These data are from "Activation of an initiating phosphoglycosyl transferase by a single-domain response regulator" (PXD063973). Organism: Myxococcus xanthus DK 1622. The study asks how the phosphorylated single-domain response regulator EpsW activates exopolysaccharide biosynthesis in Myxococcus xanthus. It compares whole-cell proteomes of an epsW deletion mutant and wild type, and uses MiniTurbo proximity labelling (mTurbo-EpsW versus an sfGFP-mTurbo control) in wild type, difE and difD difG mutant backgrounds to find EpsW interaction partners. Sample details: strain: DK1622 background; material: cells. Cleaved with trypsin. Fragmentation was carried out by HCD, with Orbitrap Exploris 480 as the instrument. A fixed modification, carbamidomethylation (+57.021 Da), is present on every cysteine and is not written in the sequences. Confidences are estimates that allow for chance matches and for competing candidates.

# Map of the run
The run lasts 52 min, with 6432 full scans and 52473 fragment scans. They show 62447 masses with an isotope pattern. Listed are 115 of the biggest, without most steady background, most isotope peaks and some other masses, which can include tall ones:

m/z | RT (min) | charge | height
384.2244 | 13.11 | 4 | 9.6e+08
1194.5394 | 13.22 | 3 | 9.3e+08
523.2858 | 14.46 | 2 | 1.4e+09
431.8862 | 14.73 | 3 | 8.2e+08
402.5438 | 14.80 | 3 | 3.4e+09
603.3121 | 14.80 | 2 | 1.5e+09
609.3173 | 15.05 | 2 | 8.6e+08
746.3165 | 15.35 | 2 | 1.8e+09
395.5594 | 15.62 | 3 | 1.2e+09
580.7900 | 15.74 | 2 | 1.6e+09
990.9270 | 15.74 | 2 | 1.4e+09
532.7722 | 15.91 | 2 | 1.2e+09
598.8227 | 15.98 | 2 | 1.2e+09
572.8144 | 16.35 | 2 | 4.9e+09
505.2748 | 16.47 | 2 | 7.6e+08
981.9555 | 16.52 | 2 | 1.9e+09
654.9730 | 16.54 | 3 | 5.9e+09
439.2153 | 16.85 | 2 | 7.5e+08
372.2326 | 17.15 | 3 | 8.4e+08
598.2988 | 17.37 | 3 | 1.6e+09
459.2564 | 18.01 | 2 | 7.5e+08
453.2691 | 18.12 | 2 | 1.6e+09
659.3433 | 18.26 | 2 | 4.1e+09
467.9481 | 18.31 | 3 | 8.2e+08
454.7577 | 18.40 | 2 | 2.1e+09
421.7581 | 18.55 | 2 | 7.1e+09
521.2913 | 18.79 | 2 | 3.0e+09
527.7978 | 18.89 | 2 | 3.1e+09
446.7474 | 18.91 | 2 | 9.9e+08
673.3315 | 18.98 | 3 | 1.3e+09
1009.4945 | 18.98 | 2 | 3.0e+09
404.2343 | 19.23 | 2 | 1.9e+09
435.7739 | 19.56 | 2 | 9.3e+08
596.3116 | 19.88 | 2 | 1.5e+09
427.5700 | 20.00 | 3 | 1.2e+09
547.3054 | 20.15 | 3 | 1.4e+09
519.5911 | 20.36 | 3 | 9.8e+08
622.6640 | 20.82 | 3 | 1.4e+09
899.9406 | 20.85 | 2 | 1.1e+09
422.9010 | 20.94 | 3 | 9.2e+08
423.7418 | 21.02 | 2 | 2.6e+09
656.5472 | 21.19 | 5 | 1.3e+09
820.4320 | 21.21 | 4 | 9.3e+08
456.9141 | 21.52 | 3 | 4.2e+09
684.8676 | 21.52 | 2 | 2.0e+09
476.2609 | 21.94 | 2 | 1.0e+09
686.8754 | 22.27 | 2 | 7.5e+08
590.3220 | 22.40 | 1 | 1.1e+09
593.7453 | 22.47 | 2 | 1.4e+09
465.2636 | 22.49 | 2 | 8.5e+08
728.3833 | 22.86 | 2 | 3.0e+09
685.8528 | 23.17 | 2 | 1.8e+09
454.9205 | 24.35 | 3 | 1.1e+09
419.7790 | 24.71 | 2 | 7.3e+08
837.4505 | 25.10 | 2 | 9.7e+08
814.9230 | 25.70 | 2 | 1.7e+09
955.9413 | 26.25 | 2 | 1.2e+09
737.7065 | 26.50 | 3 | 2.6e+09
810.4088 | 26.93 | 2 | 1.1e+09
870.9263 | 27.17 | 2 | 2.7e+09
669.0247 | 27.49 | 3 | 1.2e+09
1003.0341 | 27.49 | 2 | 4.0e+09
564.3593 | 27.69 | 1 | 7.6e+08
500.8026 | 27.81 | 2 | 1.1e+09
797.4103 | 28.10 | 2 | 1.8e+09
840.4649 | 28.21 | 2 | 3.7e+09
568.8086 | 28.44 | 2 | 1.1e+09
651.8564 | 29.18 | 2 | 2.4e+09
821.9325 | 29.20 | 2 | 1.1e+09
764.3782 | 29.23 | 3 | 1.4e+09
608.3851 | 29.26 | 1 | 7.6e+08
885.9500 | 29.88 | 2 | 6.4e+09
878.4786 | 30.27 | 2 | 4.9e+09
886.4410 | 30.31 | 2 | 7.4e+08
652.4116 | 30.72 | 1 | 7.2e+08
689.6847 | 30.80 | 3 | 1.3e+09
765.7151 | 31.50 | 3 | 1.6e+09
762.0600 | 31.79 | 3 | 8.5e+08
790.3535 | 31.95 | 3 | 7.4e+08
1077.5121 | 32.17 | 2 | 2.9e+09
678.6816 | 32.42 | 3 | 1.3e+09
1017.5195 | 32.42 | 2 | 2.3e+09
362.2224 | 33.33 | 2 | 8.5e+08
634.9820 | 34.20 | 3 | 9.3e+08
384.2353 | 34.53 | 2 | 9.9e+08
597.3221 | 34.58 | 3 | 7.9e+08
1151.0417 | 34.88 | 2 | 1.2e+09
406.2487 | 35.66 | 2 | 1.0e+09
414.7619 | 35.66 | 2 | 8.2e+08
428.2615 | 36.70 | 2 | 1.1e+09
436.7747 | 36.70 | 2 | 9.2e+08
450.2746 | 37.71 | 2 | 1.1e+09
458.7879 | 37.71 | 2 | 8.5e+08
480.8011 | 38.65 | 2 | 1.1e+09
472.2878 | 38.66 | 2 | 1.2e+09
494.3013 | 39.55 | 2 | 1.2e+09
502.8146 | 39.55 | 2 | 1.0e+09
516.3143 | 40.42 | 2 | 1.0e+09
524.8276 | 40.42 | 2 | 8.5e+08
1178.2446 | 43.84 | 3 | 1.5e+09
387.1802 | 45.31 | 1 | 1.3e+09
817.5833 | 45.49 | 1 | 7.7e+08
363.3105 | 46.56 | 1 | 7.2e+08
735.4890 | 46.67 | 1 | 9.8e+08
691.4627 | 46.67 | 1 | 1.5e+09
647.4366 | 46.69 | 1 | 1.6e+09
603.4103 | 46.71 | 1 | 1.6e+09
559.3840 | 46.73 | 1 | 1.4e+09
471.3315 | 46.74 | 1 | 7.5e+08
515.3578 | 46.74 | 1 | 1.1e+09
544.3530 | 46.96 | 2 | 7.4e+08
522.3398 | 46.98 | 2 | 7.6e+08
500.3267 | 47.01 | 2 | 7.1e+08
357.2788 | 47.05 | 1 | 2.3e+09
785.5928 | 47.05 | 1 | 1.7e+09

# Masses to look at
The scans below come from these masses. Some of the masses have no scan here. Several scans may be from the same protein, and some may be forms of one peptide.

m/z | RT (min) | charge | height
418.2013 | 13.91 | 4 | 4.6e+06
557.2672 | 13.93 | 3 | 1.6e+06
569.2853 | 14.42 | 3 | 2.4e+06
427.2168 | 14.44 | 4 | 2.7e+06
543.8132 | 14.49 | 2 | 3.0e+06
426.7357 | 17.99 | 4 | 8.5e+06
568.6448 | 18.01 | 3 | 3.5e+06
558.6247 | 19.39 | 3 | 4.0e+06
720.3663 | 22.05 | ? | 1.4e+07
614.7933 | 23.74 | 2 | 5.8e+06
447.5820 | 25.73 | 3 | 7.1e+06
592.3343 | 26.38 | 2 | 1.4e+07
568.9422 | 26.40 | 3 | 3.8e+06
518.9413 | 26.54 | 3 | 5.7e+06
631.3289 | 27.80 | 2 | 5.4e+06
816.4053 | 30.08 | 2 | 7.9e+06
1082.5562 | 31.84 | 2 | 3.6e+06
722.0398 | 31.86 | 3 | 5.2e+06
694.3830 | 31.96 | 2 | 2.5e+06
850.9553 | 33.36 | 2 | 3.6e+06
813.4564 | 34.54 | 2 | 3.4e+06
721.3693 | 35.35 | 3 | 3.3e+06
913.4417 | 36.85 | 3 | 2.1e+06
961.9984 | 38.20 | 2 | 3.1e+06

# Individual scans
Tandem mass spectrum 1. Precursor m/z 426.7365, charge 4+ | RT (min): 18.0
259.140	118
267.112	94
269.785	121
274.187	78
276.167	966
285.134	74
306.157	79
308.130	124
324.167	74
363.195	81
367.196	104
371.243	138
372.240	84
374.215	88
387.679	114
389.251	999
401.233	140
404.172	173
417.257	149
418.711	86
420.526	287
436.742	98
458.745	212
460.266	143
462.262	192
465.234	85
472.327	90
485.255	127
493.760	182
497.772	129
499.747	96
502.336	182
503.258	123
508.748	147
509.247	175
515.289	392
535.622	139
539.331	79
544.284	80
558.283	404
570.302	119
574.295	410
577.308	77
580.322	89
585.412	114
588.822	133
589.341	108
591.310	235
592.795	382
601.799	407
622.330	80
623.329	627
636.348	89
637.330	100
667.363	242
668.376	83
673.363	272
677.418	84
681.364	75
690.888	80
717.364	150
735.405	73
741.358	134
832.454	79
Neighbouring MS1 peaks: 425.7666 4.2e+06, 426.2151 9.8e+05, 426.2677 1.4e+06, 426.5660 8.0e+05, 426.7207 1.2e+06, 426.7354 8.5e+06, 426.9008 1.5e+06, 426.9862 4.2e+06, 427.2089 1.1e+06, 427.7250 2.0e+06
Identified fragments:
- 276.167: y2
- 389.251: y3
- 502.336: y4
- 832.454: y7
- 485.255: y8^2+
- 690.888: y12^2+
- 535.622: y14^3+
- 324.167: b3
- 509.247: b5
- 622.330: b6
- 436.742: b8^2+
- 493.760: b9^2+
- 558.283: b10^2+
- 601.799: b11^2+
- 259.140: y2-17
- 371.243: y3-18
- 589.341: y10-18^2+
- 306.157: b3-18
- 592.795: b11-18^2+
Peptide matches:
* VSHANILHNESLITR, 0.99
Probable second peptide in the scan: TFIDKVAEAQR [z=3] - y3 374.215, y4 503.258, y5 574.295, y6 673.363

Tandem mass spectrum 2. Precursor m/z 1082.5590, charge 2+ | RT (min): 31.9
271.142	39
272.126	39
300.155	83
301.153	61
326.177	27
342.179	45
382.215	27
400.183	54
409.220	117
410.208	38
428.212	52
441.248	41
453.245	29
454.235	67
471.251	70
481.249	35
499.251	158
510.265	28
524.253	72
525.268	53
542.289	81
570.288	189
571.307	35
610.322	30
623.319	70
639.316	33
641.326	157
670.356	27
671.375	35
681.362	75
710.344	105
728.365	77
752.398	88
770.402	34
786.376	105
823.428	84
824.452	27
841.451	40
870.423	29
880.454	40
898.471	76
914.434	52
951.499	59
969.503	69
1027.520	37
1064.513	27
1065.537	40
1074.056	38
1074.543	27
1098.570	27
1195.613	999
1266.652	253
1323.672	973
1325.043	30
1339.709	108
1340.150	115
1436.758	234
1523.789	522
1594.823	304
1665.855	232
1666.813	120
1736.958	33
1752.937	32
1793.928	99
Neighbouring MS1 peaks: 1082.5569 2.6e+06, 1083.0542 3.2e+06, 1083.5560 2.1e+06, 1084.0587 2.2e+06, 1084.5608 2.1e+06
Identified fragments:
- 409.220: y3
- 524.253: y4
- 623.319: y5
- 786.376: y6
- 914.434: y7
- 1027.520: y8
- 1098.570: y9
- 1195.613: y10
- 1266.652: y11
- 1323.672: y12
- 1436.758: y13
- 1523.789: y14
- 1594.823: y15
- 1665.855: y16
- 1793.928: y18
- 300.155: b3
- 428.212: b5
- 499.251: b6
- 570.288: b7
- 641.326: b8
- 728.365: b9
- 841.451: b10
- 898.471: b11
- 969.503: b12
- 410.208: b5-18
- 481.249: b6-18
- 710.344: b9-18
- 823.428: b10-18
- 880.454: b11-18
- 951.499: b12-18
- 1074.056: parent-17^2+
- 271.142: AGAA internal
- 301.153: AAAS internal
Peptide matches:
* AEVAGAAASLGAPALQYVDYAR, 0.99

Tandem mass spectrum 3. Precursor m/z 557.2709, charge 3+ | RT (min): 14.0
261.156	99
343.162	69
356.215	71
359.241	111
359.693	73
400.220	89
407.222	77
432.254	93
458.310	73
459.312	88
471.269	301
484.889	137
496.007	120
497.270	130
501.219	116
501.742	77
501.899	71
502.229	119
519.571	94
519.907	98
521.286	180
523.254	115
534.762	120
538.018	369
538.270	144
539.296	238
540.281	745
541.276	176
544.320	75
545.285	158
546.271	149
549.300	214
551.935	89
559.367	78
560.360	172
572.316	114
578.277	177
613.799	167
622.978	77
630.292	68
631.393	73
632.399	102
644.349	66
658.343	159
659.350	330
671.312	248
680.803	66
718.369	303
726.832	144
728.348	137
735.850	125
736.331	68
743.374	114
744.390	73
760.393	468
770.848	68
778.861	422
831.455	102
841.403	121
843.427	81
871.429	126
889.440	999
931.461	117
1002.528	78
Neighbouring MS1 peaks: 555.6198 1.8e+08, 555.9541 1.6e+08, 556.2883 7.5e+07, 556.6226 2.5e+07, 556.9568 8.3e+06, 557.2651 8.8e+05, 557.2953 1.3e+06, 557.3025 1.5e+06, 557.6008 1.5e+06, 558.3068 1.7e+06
Identified fragments:
- 521.286: y4
- 658.343: y5
- 931.461: y7
- 534.762: y8^2+
- 578.277: y9^2+
- 613.799: y10^2+
- 671.312: y11^2+
- 778.861: y13^2+
- 519.571: y13^3+
- 726.832: y12-17^2+
- 519.907: y13^3+ isotope
Peptide matches:
* LSQDASHCIHAQFR, 0.90

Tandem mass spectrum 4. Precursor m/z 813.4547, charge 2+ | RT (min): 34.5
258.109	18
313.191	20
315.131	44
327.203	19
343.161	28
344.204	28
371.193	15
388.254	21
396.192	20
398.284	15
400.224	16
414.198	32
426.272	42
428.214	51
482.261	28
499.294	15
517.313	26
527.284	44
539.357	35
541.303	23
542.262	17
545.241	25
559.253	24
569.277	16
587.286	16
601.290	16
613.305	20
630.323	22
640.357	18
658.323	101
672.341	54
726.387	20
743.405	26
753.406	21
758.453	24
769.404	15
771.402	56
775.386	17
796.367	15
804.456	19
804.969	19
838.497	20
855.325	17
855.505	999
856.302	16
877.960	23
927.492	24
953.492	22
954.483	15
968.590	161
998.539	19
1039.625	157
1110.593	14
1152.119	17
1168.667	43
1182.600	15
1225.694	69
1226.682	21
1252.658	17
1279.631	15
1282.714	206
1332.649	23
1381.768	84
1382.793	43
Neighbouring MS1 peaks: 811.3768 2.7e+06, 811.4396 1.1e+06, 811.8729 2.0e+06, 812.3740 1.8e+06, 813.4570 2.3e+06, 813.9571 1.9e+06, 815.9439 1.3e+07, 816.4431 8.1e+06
Identified fragments:
- 517.313: y5
- 758.453: y8
- 855.505: y9
- 968.590: y10
- 1039.625: y11
- 1168.667: y12
- 1225.694: y13
- 1282.714: y14
- 1381.768: y15
- 344.204: b3
- 587.286: b6
- 658.323: b7
- 771.402: b8
- 499.294: y5-18
- 569.277: b6-18
- 753.406: b8-18
- 804.456: parent-18^2+
- 258.109: GEA internal
- 315.131: GGEA internal
- 327.203: ALAA internal
- 343.161: VGGE internal
- 371.193: GEAL internal
Peptide matches:
* LMVGGEALPGALAASLR, 0.99

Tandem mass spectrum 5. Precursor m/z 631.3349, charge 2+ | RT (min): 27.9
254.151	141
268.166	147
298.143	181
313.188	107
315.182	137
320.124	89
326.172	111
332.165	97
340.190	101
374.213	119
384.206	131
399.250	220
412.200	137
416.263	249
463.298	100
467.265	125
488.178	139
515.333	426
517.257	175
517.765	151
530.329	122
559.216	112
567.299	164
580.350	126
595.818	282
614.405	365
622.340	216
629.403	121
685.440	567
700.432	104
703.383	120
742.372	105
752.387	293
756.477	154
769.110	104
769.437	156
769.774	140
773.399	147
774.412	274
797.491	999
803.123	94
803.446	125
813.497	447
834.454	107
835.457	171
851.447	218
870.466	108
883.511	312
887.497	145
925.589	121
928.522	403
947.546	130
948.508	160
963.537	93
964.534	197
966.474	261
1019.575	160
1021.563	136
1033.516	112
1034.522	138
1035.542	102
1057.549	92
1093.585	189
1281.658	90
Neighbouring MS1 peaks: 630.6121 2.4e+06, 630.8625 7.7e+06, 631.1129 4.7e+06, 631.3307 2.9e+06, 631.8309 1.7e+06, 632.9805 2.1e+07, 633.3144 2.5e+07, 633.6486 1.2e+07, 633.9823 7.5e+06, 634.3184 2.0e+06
Identified fragments:
- 416.263: y4
- 515.333: y5
- 614.405: y6
- 685.440: y7
- 756.477: y8
- 813.497: y9
- 928.522: y10
- 488.178: b5-18
- 559.216: b6-18
- 320.124: GFD internal
Peptide matches:
* EGFDGAAVVGALR, 0.90
Probable second peptide in the scan: LTGPAWKPEVTSLDVKPAVAQIAK [z=4] - y5 530.329, y6 629.403, y8 797.491, y9 925.589

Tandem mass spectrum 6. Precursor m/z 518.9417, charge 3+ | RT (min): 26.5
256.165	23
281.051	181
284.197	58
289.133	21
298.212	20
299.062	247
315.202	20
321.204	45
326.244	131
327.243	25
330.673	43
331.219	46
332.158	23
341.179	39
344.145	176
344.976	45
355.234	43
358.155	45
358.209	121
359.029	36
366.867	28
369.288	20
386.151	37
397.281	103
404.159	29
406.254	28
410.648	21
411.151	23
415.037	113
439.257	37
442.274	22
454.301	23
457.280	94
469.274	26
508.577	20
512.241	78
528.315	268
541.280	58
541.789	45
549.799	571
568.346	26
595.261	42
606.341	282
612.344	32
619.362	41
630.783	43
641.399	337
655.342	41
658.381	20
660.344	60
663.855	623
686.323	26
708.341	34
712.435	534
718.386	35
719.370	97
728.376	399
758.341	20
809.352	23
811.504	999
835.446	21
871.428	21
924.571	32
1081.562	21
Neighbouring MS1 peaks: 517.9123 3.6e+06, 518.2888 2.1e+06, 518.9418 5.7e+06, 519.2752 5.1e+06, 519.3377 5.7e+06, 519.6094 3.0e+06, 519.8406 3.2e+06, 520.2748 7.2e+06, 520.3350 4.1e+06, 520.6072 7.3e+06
Identified fragments:
- 331.219: y2
- 660.344: y5
- 330.673: y5^2+
- 549.799: y9^2+
- 606.341: y10^2+
- 663.855: y11^2+
- 728.376: y12^2+
- 344.145: b3
- 758.341: y6-17
- 871.428: y7-17
- 1081.562: y9-17
- 655.342: y11-17^2+
- 719.370: y12-18^2+
- 439.257: DLPL internal
Peptide matches:
* VEDLPLLDEAERR, 0.99
Probable second peptide in the scan: LIVAIAVNPK [z=2] - b3 326.244, y3 358.209, b4 397.281, y4 457.280, y5 528.315, y6 641.399, y7 712.435, y8 811.504

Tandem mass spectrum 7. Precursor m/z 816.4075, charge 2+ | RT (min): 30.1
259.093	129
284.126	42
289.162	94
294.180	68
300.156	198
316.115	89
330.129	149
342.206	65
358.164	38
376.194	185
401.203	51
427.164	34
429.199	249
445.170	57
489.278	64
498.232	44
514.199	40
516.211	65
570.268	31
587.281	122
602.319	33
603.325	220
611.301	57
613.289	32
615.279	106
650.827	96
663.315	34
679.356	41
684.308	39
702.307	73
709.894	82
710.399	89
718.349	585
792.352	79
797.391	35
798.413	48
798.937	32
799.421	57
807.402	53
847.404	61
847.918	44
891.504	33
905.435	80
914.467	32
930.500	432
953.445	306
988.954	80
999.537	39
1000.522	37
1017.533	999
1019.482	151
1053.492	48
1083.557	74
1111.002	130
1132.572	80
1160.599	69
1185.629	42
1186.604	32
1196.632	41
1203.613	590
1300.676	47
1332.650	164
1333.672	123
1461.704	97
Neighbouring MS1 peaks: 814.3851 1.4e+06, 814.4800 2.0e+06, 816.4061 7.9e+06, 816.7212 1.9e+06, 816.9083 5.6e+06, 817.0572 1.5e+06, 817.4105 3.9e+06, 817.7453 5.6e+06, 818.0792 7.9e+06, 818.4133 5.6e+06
Identified fragments:
- 289.162: y3
- 376.194: y4
- 489.278: y5
- 603.325: y6
- 718.349: y7
- 930.500: y9
- 1017.533: y10
- 1203.613: y11
- 1332.650: y12
- 1461.704: y13
- 300.156: b3
- 429.199: b4
- 615.279: b5
- 702.307: b6
- 914.467: b8
- 797.391: b7-18
- 401.203: a4
- 587.281: a5
- 807.402: parent-18^2+
- 259.093: EE internal
- 330.129: AEE internal
- 427.164: EEW-18 internal
- 445.170: EEW internal
- 516.211: AEEW internal
Peptide matches:
* VAEEWSLVDNLSGGR, 0.99

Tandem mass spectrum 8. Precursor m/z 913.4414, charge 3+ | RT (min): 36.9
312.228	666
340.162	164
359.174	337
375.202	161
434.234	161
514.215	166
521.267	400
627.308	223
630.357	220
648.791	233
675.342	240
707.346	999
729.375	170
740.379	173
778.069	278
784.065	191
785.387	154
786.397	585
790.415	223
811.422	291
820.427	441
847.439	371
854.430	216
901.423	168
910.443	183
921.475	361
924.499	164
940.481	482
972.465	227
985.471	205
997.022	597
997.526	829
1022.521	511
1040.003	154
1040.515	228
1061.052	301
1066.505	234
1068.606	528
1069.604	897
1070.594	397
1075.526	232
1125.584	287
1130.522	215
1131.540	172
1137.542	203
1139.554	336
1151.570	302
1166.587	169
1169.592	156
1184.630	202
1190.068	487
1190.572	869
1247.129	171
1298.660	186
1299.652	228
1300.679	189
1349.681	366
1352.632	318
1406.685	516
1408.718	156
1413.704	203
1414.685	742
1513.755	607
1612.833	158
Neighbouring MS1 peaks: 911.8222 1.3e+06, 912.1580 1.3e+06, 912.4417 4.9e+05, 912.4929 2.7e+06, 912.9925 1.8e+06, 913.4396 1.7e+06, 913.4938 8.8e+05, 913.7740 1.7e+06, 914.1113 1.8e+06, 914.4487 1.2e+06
Identified fragments:
- 434.234: y4
- 521.267: y5
- 707.346: y6
- 820.427: y7
- 921.475: y8
- 1022.521: y9
- 1151.570: y10
- 1349.681: y12
- 675.342: y12^2+
- 1406.685: y13
- 785.387: y14^2+
- 811.422: b8
- 924.499: b9
- 1169.592: b11
- 359.174: LNM internal
- 514.215: PESAE internal
Peptide matches:
* ALPESAELLNMYGPTETTIWSSTAR, 0.90
Probable second peptide in the scan: VLVVDDDPDLLDLVQR [z=2] - b3 312.228, y5 630.357, y9 1068.606, y11 1298.660

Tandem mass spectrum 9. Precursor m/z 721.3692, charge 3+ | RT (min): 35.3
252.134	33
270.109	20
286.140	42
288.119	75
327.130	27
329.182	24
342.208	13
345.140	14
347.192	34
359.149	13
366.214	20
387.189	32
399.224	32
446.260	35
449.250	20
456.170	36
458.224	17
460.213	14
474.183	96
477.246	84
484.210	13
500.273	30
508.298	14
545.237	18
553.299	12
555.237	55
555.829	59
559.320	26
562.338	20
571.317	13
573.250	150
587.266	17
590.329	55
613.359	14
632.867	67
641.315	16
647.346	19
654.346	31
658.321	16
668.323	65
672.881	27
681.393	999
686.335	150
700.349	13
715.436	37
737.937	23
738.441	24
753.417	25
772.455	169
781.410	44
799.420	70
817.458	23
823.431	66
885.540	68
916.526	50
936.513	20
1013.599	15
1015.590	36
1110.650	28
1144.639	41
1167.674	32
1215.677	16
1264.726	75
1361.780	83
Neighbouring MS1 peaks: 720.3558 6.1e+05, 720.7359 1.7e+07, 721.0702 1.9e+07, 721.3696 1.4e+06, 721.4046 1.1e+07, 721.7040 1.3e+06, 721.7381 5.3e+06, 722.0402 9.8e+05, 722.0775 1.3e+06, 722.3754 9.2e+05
Identified fragments:
- 559.320: y5
- 823.431: y7
- 936.513: y8
- 654.346: b7
- 753.417: b8
- 286.140: a3
Peptide matches:
* TPDAVAVVAEDGTLTYAELAR, 0.90
Probable second peptide in the scan: DATGEVIIPPGPQLGGLVVEAK [z=3] - b3 288.119, b4 345.140, y3 347.192, y4 446.260, b5 474.183, b6 573.250, b7 686.335, y7 715.436, y8 772.455, b8 799.420, y9 885.540, y10 1013.599, y11 1110.650, y12 1167.674, y13 1264.726, y14 1361.780

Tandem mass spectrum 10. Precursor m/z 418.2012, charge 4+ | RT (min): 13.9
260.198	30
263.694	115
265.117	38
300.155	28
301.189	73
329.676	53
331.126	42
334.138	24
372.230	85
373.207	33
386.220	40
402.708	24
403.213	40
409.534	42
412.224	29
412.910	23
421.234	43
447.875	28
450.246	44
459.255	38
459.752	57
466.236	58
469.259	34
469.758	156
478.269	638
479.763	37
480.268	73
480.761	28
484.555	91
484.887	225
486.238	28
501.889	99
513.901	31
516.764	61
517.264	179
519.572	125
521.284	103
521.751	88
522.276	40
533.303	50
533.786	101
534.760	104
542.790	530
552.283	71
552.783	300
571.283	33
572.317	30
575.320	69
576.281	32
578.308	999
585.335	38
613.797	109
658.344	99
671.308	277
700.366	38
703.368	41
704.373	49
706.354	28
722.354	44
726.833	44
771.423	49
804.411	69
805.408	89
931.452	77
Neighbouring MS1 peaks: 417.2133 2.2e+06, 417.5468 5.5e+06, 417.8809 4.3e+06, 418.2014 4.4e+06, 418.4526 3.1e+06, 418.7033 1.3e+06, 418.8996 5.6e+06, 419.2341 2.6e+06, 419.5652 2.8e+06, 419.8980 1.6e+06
The same neutral mass as scan 3, at another charge and at about the same time. Recurring here: that scan's y4, y5, y7, y8^2+, y10^2+, y11^2+ and y13^3+.
Identified fragments:
- 450.246: y3
- 521.284: y4
- 658.344: y5
- 329.676: y5^2+
- 771.423: y6
- 386.220: y6^2+
- 931.452: y7
- 466.236: y7^2+
- 534.760: y8^2+
- 613.797: y10^2+
- 409.534: y10^3+
- 671.308: y11^2+
- 447.875: y11^3+
- 519.572: y13^3+
- 726.833: y12-17^2+
- 301.189: a3
- 331.126: SQD internal
Peptide matches:
* LSQDASHCIHAQFR, 0.99

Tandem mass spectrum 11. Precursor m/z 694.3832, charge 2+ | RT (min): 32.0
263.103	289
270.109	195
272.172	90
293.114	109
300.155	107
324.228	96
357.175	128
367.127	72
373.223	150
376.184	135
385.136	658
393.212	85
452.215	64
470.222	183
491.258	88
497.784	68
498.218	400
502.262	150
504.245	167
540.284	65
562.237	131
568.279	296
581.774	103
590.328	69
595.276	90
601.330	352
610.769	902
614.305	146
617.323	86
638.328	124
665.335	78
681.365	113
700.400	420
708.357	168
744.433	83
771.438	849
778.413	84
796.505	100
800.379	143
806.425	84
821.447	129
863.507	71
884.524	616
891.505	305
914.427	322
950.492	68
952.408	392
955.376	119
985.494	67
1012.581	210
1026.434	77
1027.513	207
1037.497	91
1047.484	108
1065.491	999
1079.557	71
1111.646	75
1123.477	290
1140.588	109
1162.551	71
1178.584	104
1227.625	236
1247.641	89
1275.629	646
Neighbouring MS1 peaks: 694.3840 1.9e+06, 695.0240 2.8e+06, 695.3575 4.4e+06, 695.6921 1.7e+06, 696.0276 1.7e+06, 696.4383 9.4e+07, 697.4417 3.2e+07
Identified fragments:
- 272.172: y2
- 373.223: y3
- 502.262: y4
- 601.330: y5
- 700.400: y6
- 771.438: y7
- 884.524: y8
- 1012.581: y9
- 263.103: b2
- 376.184: b3
- 504.245: b4
- 617.323: b5
- 497.784: y9-18^2+
- 357.175: DLQ internal
Peptide matches:
* FDLQLAVVETPR, 0.99
Probable second peptide in the scan: LADTAGLDVSLLNWNTSHR [z=3] - b3 300.155, y5 614.305, y6 800.379, y7 914.427, y8 1027.513, y9 1140.588, y10 1227.625

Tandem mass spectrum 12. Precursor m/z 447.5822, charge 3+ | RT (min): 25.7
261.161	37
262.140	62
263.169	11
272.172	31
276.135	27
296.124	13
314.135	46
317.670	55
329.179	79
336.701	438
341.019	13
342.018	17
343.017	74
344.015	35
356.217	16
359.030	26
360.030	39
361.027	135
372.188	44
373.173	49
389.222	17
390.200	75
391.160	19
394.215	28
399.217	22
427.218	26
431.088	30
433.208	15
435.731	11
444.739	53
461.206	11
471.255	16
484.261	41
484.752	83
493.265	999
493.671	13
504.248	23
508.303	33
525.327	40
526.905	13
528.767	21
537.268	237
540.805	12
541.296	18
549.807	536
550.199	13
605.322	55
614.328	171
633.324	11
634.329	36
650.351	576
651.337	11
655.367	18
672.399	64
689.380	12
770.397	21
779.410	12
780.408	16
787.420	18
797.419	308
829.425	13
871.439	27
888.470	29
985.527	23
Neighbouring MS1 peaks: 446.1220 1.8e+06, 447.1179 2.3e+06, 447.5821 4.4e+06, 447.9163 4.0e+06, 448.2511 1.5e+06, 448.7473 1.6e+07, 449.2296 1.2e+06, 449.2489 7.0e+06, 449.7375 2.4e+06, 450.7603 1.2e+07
Identified fragments:
- 272.172: y2
- 525.327: y4
- 263.169: y4^2+
- 672.399: y5
- 336.701: y5^2+
- 787.420: y6
- 394.215: y6^2+
- 888.470: y7
- 444.739: y7^2+
- 985.527: y8
- 493.265: y8^2+
- 329.179: y8^3+
- 549.807: y9^2+
- 614.328: y10^2+
- 356.217: b3
- 508.303: y4-17
- 655.367: y5-17
- 770.397: y6-17
- 871.439: y7-17
- 435.731: y7-18^2+
- 484.261: y8-18^2+
- 484.752: y8-17^2+
- 540.805: y9-18^2+
- 541.296: y9-17^2+
- 605.322: y10-18^2+
- 651.337: b6-18
- 296.124: PTD-18 internal
- 314.135: PTD internal
- 427.218: LPTD internal
- 461.206: PTDF internal
Peptide matches:
* LELPTDFPRPR, 0.99

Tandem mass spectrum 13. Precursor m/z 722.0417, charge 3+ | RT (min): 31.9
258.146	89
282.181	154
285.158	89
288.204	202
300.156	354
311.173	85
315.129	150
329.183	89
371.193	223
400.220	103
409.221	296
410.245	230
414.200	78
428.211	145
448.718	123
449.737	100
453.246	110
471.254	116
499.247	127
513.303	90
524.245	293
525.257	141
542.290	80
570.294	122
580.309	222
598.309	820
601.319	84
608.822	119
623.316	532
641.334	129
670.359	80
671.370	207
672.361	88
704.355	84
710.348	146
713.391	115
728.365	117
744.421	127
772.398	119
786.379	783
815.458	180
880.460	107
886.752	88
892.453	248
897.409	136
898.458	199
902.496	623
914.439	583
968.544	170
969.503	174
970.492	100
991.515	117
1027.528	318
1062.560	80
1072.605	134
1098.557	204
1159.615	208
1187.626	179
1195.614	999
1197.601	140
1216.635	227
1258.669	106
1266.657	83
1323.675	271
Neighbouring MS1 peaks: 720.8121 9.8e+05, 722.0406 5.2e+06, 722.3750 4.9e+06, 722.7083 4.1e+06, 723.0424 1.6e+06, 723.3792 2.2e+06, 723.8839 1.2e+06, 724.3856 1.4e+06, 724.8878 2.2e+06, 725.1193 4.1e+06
Same neutral mass as scan 2, at another charge and at about the same time. Shared peaks include that scan's y5, y6, y7, y8, y9, y10, y11 and y12.
Identified fragments:
- 409.221: y3
- 524.245: y4
- 623.316: y5
- 786.379: y6
- 914.439: y7
- 1027.528: y8
- 1098.557: y9
- 1195.614: y10
- 598.309: y10^2+
- 1266.657: y11
- 1323.675: y12
- 300.156: b3
- 371.193: b4
- 428.211: b5
- 499.247: b6
- 570.294: b7
- 641.334: b8
- 728.365: b9
- 898.458: b11
- 969.503: b12
- 897.409: y7-17
- 448.718: y7-18^2+
- 710.348: b9-18
- 880.460: b11-18
- 400.220: a5
- 471.254: a6
- 258.146: SLG internal
- 282.181: PAL internal
- 329.183: ASLG internal
Peptide matches:
* AEVAGAAASLGAPALQYVDYAR, 0.99
Probable second peptide in the scan: NLGPAVDDLNFIR [z=2] - b3 285.158, y2 288.204, b5 453.246, y7 892.453, y9 1062.560, y10 1159.615, y11 1216.635

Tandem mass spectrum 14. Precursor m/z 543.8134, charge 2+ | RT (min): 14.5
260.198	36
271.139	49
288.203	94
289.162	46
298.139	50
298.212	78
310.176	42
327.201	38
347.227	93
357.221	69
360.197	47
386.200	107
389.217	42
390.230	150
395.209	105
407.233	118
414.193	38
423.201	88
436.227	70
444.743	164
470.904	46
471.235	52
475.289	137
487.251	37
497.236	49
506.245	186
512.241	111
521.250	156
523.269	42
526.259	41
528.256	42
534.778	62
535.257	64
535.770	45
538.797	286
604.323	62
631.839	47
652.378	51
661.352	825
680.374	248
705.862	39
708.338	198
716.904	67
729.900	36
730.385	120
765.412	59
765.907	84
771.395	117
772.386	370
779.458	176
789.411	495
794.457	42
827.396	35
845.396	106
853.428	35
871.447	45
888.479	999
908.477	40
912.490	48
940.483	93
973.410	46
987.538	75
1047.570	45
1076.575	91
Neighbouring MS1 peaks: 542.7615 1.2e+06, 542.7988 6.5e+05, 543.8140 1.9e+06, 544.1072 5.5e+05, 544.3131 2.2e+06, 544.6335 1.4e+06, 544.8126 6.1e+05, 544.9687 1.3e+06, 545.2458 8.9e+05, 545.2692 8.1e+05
Identified fragments:
- 260.198: y2
- 347.227: y3
- 475.289: y5
- 604.323: y6
- 661.352: y7
- 789.411: y8
- 395.209: y8^2+
- 888.479: y9
- 444.743: y9^2+
- 987.538: y10
- 298.212: b3
- 771.395: y8-18
- 772.386: y8-17
- 386.200: y8-18^2+
- 871.447: y9-17
- 436.227: y9-17^2+
- 327.201: VVQ internal
Peptide matches:
* VVVQGEGASLK, 0.99

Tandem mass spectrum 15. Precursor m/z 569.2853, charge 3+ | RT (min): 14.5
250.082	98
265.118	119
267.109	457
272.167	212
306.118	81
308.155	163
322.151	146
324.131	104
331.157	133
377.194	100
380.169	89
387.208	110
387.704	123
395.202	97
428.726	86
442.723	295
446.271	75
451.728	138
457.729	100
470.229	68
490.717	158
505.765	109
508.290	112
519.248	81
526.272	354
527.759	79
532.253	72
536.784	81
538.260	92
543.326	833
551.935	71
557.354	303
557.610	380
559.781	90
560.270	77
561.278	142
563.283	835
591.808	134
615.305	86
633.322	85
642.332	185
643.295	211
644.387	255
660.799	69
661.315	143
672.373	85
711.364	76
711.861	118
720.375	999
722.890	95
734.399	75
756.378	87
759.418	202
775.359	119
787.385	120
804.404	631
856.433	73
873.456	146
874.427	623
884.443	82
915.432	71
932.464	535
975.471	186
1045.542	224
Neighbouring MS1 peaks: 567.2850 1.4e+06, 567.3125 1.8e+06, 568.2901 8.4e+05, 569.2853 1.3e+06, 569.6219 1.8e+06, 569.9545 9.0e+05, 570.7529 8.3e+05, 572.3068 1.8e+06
Identified fragments:
- 446.271: y4
- 543.326: y5
- 272.167: y5^2+
- 804.404: y7
- 932.464: y8
- 1045.542: y9
- 591.808: y10^2+
- 642.332: y11^2+
- 720.375: y13^2+
- 526.272: y14^3+
- 267.109: b2
- 324.131: b3
- 331.157: b6^2+
- 387.704: b7^2+
- 451.728: b8^2+
- 787.385: y7-17
- 915.432: y8-17
- 457.729: y8-18^2+
- 633.322: y11-18^2+
- 711.364: y13-18^2+
- 711.861: y13-17^2+
- 306.118: b3-18
- 643.295: b6-18
- 322.151: b6-18^2+
- 756.378: b7-18
- 884.443: b8-18
- 442.723: b8-18^2+
- 563.283: parent-18^3+
- 395.202: HGVT internal
Peptide matches:
* EHGVTHLQCTPSLAR, 0.99

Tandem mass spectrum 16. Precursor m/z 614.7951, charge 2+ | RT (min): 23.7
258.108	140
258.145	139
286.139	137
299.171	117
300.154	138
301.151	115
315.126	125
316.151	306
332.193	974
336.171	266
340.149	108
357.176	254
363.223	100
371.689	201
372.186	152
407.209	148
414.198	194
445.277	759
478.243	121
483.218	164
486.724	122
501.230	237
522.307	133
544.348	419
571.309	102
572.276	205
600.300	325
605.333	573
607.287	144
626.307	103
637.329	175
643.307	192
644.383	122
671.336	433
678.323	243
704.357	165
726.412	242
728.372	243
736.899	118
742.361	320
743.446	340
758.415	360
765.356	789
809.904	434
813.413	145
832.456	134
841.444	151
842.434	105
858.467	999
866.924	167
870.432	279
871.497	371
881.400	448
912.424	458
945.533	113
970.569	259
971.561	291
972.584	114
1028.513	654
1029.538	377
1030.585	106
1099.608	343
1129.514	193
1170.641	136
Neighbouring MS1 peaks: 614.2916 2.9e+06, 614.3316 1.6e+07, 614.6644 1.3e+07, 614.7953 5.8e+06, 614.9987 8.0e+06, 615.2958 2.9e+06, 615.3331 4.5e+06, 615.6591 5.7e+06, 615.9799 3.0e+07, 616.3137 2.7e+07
Identified fragments:
- 478.243: y4
- 607.287: y5
- 678.323: y6
- 765.356: y7
- 912.424: y8
- 316.151: b3
Peptide matches:
* SDLFSAETMAR picked at isotope +1, 0.80
* none of these, 0.20

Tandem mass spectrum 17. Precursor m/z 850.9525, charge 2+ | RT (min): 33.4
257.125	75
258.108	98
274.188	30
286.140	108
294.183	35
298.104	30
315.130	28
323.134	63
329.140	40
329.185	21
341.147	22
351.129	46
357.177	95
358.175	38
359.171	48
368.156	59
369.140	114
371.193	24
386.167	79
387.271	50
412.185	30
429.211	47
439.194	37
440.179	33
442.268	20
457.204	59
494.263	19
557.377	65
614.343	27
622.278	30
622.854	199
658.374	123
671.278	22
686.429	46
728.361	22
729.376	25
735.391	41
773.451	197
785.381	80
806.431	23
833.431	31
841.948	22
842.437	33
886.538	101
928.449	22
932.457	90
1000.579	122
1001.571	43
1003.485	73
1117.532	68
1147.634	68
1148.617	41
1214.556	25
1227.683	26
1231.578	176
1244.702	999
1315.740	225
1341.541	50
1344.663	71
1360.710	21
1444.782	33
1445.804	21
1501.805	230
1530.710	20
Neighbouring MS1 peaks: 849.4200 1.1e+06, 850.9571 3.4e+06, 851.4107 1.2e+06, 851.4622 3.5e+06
Identified fragments:
- 274.188: y2
- 387.271: y3
- 557.377: y5
- 773.451: y7
- 886.538: y8
- 1000.579: y9
- 1244.702: y11
- 622.854: y11^2+
- 1315.740: y12
- 658.374: y12^2+
- 1444.782: y13
- 1501.805: y14
- 257.125: b3
- 386.167: b4
- 457.204: b5
- 928.449: b9
- 1227.683: y11-17
- 614.343: y11-17^2+
- 806.431: y15-18^2+
- 368.156: b4-18
- 369.140: b4-17
- 439.194: b5-18
- 440.179: b5-17
- 358.175: a4
- 429.211: a5
- 841.948: parent-18^2+
- 842.437: parent-17^2+
- 258.108: GEA internal
- 315.130: QGE internal
- 359.171: PFN internal
Peptide matches:
* AQGEAPFNLSEGLLVR, 0.99

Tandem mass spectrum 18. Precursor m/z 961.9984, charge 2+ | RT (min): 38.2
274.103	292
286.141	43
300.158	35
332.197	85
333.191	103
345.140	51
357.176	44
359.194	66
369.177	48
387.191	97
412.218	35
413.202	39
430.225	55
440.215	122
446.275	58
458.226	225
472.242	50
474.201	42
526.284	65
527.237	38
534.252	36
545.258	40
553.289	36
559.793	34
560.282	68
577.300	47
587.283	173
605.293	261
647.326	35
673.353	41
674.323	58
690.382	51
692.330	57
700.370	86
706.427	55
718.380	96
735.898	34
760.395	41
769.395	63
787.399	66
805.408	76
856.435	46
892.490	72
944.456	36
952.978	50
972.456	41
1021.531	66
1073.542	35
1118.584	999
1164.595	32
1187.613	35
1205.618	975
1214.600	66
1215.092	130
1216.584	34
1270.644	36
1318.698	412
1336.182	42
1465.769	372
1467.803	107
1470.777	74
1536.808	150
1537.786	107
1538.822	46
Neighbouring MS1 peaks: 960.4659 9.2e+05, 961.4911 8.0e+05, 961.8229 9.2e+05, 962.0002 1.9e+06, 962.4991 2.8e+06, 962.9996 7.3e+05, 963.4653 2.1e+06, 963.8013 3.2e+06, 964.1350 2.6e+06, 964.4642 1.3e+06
Identified fragments:
- 333.191: y3
- 446.275: y4
- 706.427: y6
- 892.490: y8
- 1021.531: y9
- 1118.584: y10
- 559.793: y10^2+
- 1205.618: y11
- 1318.698: y12
- 1465.769: y13
- 1536.808: y14
- 274.103: b3
- 387.191: b4
- 458.226: b5
- 605.293: b6
- 718.380: b7
- 805.408: b8
- 1187.613: y11-18
- 760.395: y14-17^2+
- 369.177: b4-18
- 440.215: b5-18
- 587.283: b6-18
- 700.370: b7-18
- 787.399: b8-18
- 359.194: a4
- 577.300: a6
- 690.382: a7
- 286.141: GDL internal
- 300.158: DLA internal
- 332.197: LAF internal
- 357.176: GDLA internal
Peptide matches:
* TGDLAFLSPEGELFITGR, 0.99

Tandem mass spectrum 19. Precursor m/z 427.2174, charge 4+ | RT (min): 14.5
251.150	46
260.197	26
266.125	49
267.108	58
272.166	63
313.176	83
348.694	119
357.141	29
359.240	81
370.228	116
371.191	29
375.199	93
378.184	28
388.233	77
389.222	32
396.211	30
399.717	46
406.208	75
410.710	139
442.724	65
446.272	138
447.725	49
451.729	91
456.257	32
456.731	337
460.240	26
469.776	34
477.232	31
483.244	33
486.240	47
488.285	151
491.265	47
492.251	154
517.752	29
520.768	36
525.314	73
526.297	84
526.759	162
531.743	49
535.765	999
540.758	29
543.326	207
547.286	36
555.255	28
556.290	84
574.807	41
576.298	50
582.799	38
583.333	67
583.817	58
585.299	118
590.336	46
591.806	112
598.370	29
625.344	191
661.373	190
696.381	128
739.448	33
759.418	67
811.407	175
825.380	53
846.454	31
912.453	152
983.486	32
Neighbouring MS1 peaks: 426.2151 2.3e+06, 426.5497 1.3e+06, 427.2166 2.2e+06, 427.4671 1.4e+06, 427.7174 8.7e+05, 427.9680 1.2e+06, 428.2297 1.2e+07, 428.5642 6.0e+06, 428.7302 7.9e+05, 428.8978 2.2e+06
The same neutral mass as scan 15, at another charge and at about the same time. Recurring here: that scan's b2, b8^2+, y4, y5, y5^2+ and y10^2+.
Identified fragments:
- 359.240: y3
- 446.272: y4
- 543.326: y5
- 272.166: y5^2+
- 591.806: y10^2+
- 267.108: b2
- 451.729: b8^2+
- 531.743: b9^2+
- 525.314: y5-18
- 526.297: y5-17
- 582.799: y10-18^2+
- 442.724: b8-18^2+
Peptide matches:
* EHGVTHLQCTPSLAR, 0.99

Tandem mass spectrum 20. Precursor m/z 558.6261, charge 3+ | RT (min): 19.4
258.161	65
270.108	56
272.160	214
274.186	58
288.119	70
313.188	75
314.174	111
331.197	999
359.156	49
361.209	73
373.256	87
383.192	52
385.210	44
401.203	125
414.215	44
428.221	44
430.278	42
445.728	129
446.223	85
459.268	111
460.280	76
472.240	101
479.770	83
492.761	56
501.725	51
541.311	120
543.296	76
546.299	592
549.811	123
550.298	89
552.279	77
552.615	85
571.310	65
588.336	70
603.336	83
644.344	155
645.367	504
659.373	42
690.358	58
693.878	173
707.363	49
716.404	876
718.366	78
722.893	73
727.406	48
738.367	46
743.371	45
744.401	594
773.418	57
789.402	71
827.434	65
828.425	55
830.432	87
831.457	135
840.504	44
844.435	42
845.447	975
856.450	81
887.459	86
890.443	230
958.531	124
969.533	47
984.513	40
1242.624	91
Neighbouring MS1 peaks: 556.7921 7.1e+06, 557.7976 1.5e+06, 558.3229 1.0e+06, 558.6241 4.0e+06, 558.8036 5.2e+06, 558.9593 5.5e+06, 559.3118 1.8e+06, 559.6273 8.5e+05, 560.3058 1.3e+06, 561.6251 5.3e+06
Identified fragments:
- 361.209: y3
- 460.280: y4
- 588.336: y5
- 659.373: y6
- 773.418: y8
- 830.432: y9
- 887.459: y10
- 984.513: y11
- 492.761: y11^2+
- 644.344: y13^2+
- 693.878: y14^2+
- 744.401: y15^2+
- 288.119: b3
- 543.296: b5
- 690.358: b6
- 844.435: b8
- 571.310: y5-17
- 270.108: b3-18
- 314.174: VDV internal
Peptide matches:
* GETVRFPGGGGAQVDVK, 0.99
Probable second peptide in the scan: SAIEAVSNAVR [z=2] - b3 272.160, y2 274.186, b4 401.203, y4 459.268, b5 472.240, y5 546.299, y6 645.367, y7 716.404, y8 845.447, y9 958.531

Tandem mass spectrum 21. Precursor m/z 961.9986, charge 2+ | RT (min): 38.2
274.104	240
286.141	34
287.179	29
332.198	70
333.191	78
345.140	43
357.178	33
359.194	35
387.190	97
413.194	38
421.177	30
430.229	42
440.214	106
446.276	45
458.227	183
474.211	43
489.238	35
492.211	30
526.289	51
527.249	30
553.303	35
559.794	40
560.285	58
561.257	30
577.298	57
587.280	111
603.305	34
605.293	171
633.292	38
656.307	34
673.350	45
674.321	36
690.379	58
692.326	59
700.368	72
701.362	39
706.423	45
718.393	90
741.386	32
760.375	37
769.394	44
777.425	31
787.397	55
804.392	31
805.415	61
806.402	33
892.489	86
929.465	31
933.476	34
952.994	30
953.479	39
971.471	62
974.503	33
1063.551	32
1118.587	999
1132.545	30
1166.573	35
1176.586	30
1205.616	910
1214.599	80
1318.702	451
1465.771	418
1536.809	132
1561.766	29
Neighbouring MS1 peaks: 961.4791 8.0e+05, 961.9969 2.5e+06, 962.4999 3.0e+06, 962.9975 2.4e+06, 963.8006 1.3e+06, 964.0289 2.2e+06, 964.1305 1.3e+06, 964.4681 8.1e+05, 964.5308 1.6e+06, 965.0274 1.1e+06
The same precursor as scan 18 and at about the same time. The peaks in common include that scan's y6, y8, y10, y10^2+, y11, y12, y13 and y14.
Identified fragments:
- 333.191: y3
- 446.276: y4
- 706.423: y6
- 892.489: y8
- 1118.587: y10
- 559.794: y10^2+
- 1205.616: y11
- 603.305: y11^2+
- 1318.702: y12
- 1465.771: y13
- 1536.809: y14
- 274.104: b3
- 387.190: b4
- 458.227: b5
- 605.293: b6
- 805.415: b8
- 440.214: b5-18
- 587.280: b6-18
- 700.368: b7-18
- 787.397: b8-18
- 359.194: a4
- 430.229: a5
- 577.298: a6
- 952.994: parent-18^2+
- 953.479: parent-17^2+
- 286.141: GDL internal
- 332.198: LAF internal
- 357.178: GDLA internal
Peptide matches:
* TGDLAFLSPEGELFITGR, 0.99

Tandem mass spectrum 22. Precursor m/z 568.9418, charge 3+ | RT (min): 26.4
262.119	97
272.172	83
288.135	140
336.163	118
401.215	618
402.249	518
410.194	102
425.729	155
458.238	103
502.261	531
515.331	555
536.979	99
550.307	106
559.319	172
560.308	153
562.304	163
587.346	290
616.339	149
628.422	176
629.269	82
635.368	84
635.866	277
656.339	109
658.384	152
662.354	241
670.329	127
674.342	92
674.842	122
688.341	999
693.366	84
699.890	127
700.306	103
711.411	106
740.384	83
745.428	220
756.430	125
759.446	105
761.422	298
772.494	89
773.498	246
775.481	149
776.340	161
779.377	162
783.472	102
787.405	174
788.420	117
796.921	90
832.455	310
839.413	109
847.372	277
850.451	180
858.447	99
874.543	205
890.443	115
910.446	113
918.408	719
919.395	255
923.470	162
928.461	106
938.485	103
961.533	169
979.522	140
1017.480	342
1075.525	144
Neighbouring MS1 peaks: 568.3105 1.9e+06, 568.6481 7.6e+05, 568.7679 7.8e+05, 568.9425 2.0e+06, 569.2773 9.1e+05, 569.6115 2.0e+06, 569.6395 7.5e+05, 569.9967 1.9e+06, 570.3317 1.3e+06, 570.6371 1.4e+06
Identified fragments:
- 401.215: y3
- 502.261: y4
- 688.341: y5
- 787.405: y6
- 858.447: y7
- 779.377: y14^2+
- 629.269: b6
- 776.340: b7
- 847.372: b8
- 918.408: b9
- 1017.480: b10
- 670.329: y5-18
- 336.163: y5-17^2+
- 458.238: AVWT internal
Peptide matches:
* FADTHGFAAVWTPER, 0.99

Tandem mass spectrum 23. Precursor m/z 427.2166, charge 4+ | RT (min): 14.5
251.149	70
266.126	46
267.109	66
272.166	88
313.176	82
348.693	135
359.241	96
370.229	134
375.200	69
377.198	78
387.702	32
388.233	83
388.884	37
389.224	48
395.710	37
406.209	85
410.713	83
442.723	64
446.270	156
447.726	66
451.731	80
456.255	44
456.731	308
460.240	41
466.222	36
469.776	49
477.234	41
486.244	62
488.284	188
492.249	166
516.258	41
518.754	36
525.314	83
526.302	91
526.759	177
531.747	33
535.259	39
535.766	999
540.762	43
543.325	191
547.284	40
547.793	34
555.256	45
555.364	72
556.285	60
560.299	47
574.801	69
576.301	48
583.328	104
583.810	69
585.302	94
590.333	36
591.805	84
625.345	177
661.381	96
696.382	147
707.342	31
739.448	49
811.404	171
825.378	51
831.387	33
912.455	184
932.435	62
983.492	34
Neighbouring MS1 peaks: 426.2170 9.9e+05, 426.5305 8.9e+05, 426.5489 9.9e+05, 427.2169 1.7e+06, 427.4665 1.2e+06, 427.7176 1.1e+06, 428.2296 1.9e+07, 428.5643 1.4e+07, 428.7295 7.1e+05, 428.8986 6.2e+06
Same precursor as scan 19 and at about the same time. The peaks in common include scan 19's b2, b8^2+, b9^2+, y3, y4, y5, y5^2+ and y10^2+.
Identified fragments:
- 359.241: y3
- 446.270: y4
- 543.325: y5
- 272.166: y5^2+
- 591.805: y10^2+
- 267.109: b2
- 387.702: b7^2+
- 451.731: b8^2+
- 531.747: b9^2+
- 525.314: y5-18
- 526.302: y5-17
- 442.723: b8-18^2+
Peptide matches:
* EHGVTHLQCTPSLAR, 0.99

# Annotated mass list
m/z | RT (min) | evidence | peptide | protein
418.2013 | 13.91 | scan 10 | LSQDASHCIHAQFR | Non-ribosomal peptide synthase (Q1D3S3)
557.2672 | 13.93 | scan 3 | LSQDASHCIHAQFR | Non-ribosomal peptide synthase (Q1D3S3)
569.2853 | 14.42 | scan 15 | EHGVTHLQCTPSLAR | Non-ribosomal peptide synthase (Q1D3S3)
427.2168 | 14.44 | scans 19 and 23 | EHGVTHLQCTPSLAR | Non-ribosomal peptide synthase (Q1D3S3)
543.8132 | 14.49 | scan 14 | VVVQGEGASLK | Non-ribosomal peptide synthase (Q1D3S3)
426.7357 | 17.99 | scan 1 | VSHANILHNESLITR | Non-ribosomal peptide synthase (Q1D3S3)
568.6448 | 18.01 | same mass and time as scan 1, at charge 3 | VSHANILHNESLITR | Non-ribosomal peptide synthase (Q1D3S3)
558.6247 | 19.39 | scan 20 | GETVRFPGGGGAQVDVK | Non-ribosomal peptide synthase (Q1D3S3)
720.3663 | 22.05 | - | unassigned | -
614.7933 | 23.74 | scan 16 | SDLFSAETMAR picked at isotope +1 (uncertain) | Non-ribosomal peptide synthase (Q1D3S3), if the peptide is right
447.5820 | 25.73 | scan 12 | LELPTDFPRPR | Non-ribosomal peptide synthase (Q1D3S3)
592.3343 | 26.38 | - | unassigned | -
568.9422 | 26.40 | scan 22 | FADTHGFAAVWTPER | Non-ribosomal peptide synthase (Q1D3S3)
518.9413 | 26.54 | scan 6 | VEDLPLLDEAERR | Non-ribosomal peptide synthase (Q1D3S3)
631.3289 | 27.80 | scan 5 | EGFDGAAVVGALR | Non-ribosomal peptide synthase (Q1D3S3)
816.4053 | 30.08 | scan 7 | VAEEWSLVDNLSGGR | Non-ribosomal peptide synthase (Q1D3S3)
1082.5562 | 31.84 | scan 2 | AEVAGAAASLGAPALQYVDYAR | Non-ribosomal peptide synthase (Q1D3S3)
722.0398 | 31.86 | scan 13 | AEVAGAAASLGAPALQYVDYAR | Non-ribosomal peptide synthase (Q1D3S3)
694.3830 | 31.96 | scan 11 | FDLQLAVVETPR | Non-ribosomal peptide synthase (Q1D3S3)
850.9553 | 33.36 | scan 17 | AQGEAPFNLSEGLLVR | Non-ribosomal peptide synthase (Q1D3S3)
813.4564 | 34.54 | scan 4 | LMVGGEALPGALAASLR | Non-ribosomal peptide synthase (Q1D3S3)
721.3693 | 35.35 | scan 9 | TPDAVAVVAEDGTLTYAELAR | Non-ribosomal peptide synthase (Q1D3S3)
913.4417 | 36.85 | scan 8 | ALPESAELLNMYGPTETTIWSSTAR | Non-ribosomal peptide synthase (Q1D3S3)
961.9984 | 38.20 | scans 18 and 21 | TGDLAFLSPEGELFITGR | Non-ribosomal peptide synthase (Q1D3S3)

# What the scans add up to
- Scans 1, 2, 3, 4, 5, 6, 7, 8, 9, 10, 11, 12, 13, 14, 15, 17, 18, 19, 20, 21, 22 and 23: 17 peptides of Non-ribosomal peptide synthase (MXAN_4532, Q1D3S3). These scans cover residues 194-208, 450-467, 523-535, 811-826, 866-887, 913-923, 1091-1102, 1142-1154, 1167-1180, 1186-1206, 1384-1394, 1436-1450, 1493-1507, 1548-1564, 1769-1783, 1801-1817 and 1819-1843 of its 2154 residues. Scan 16 may belong here too.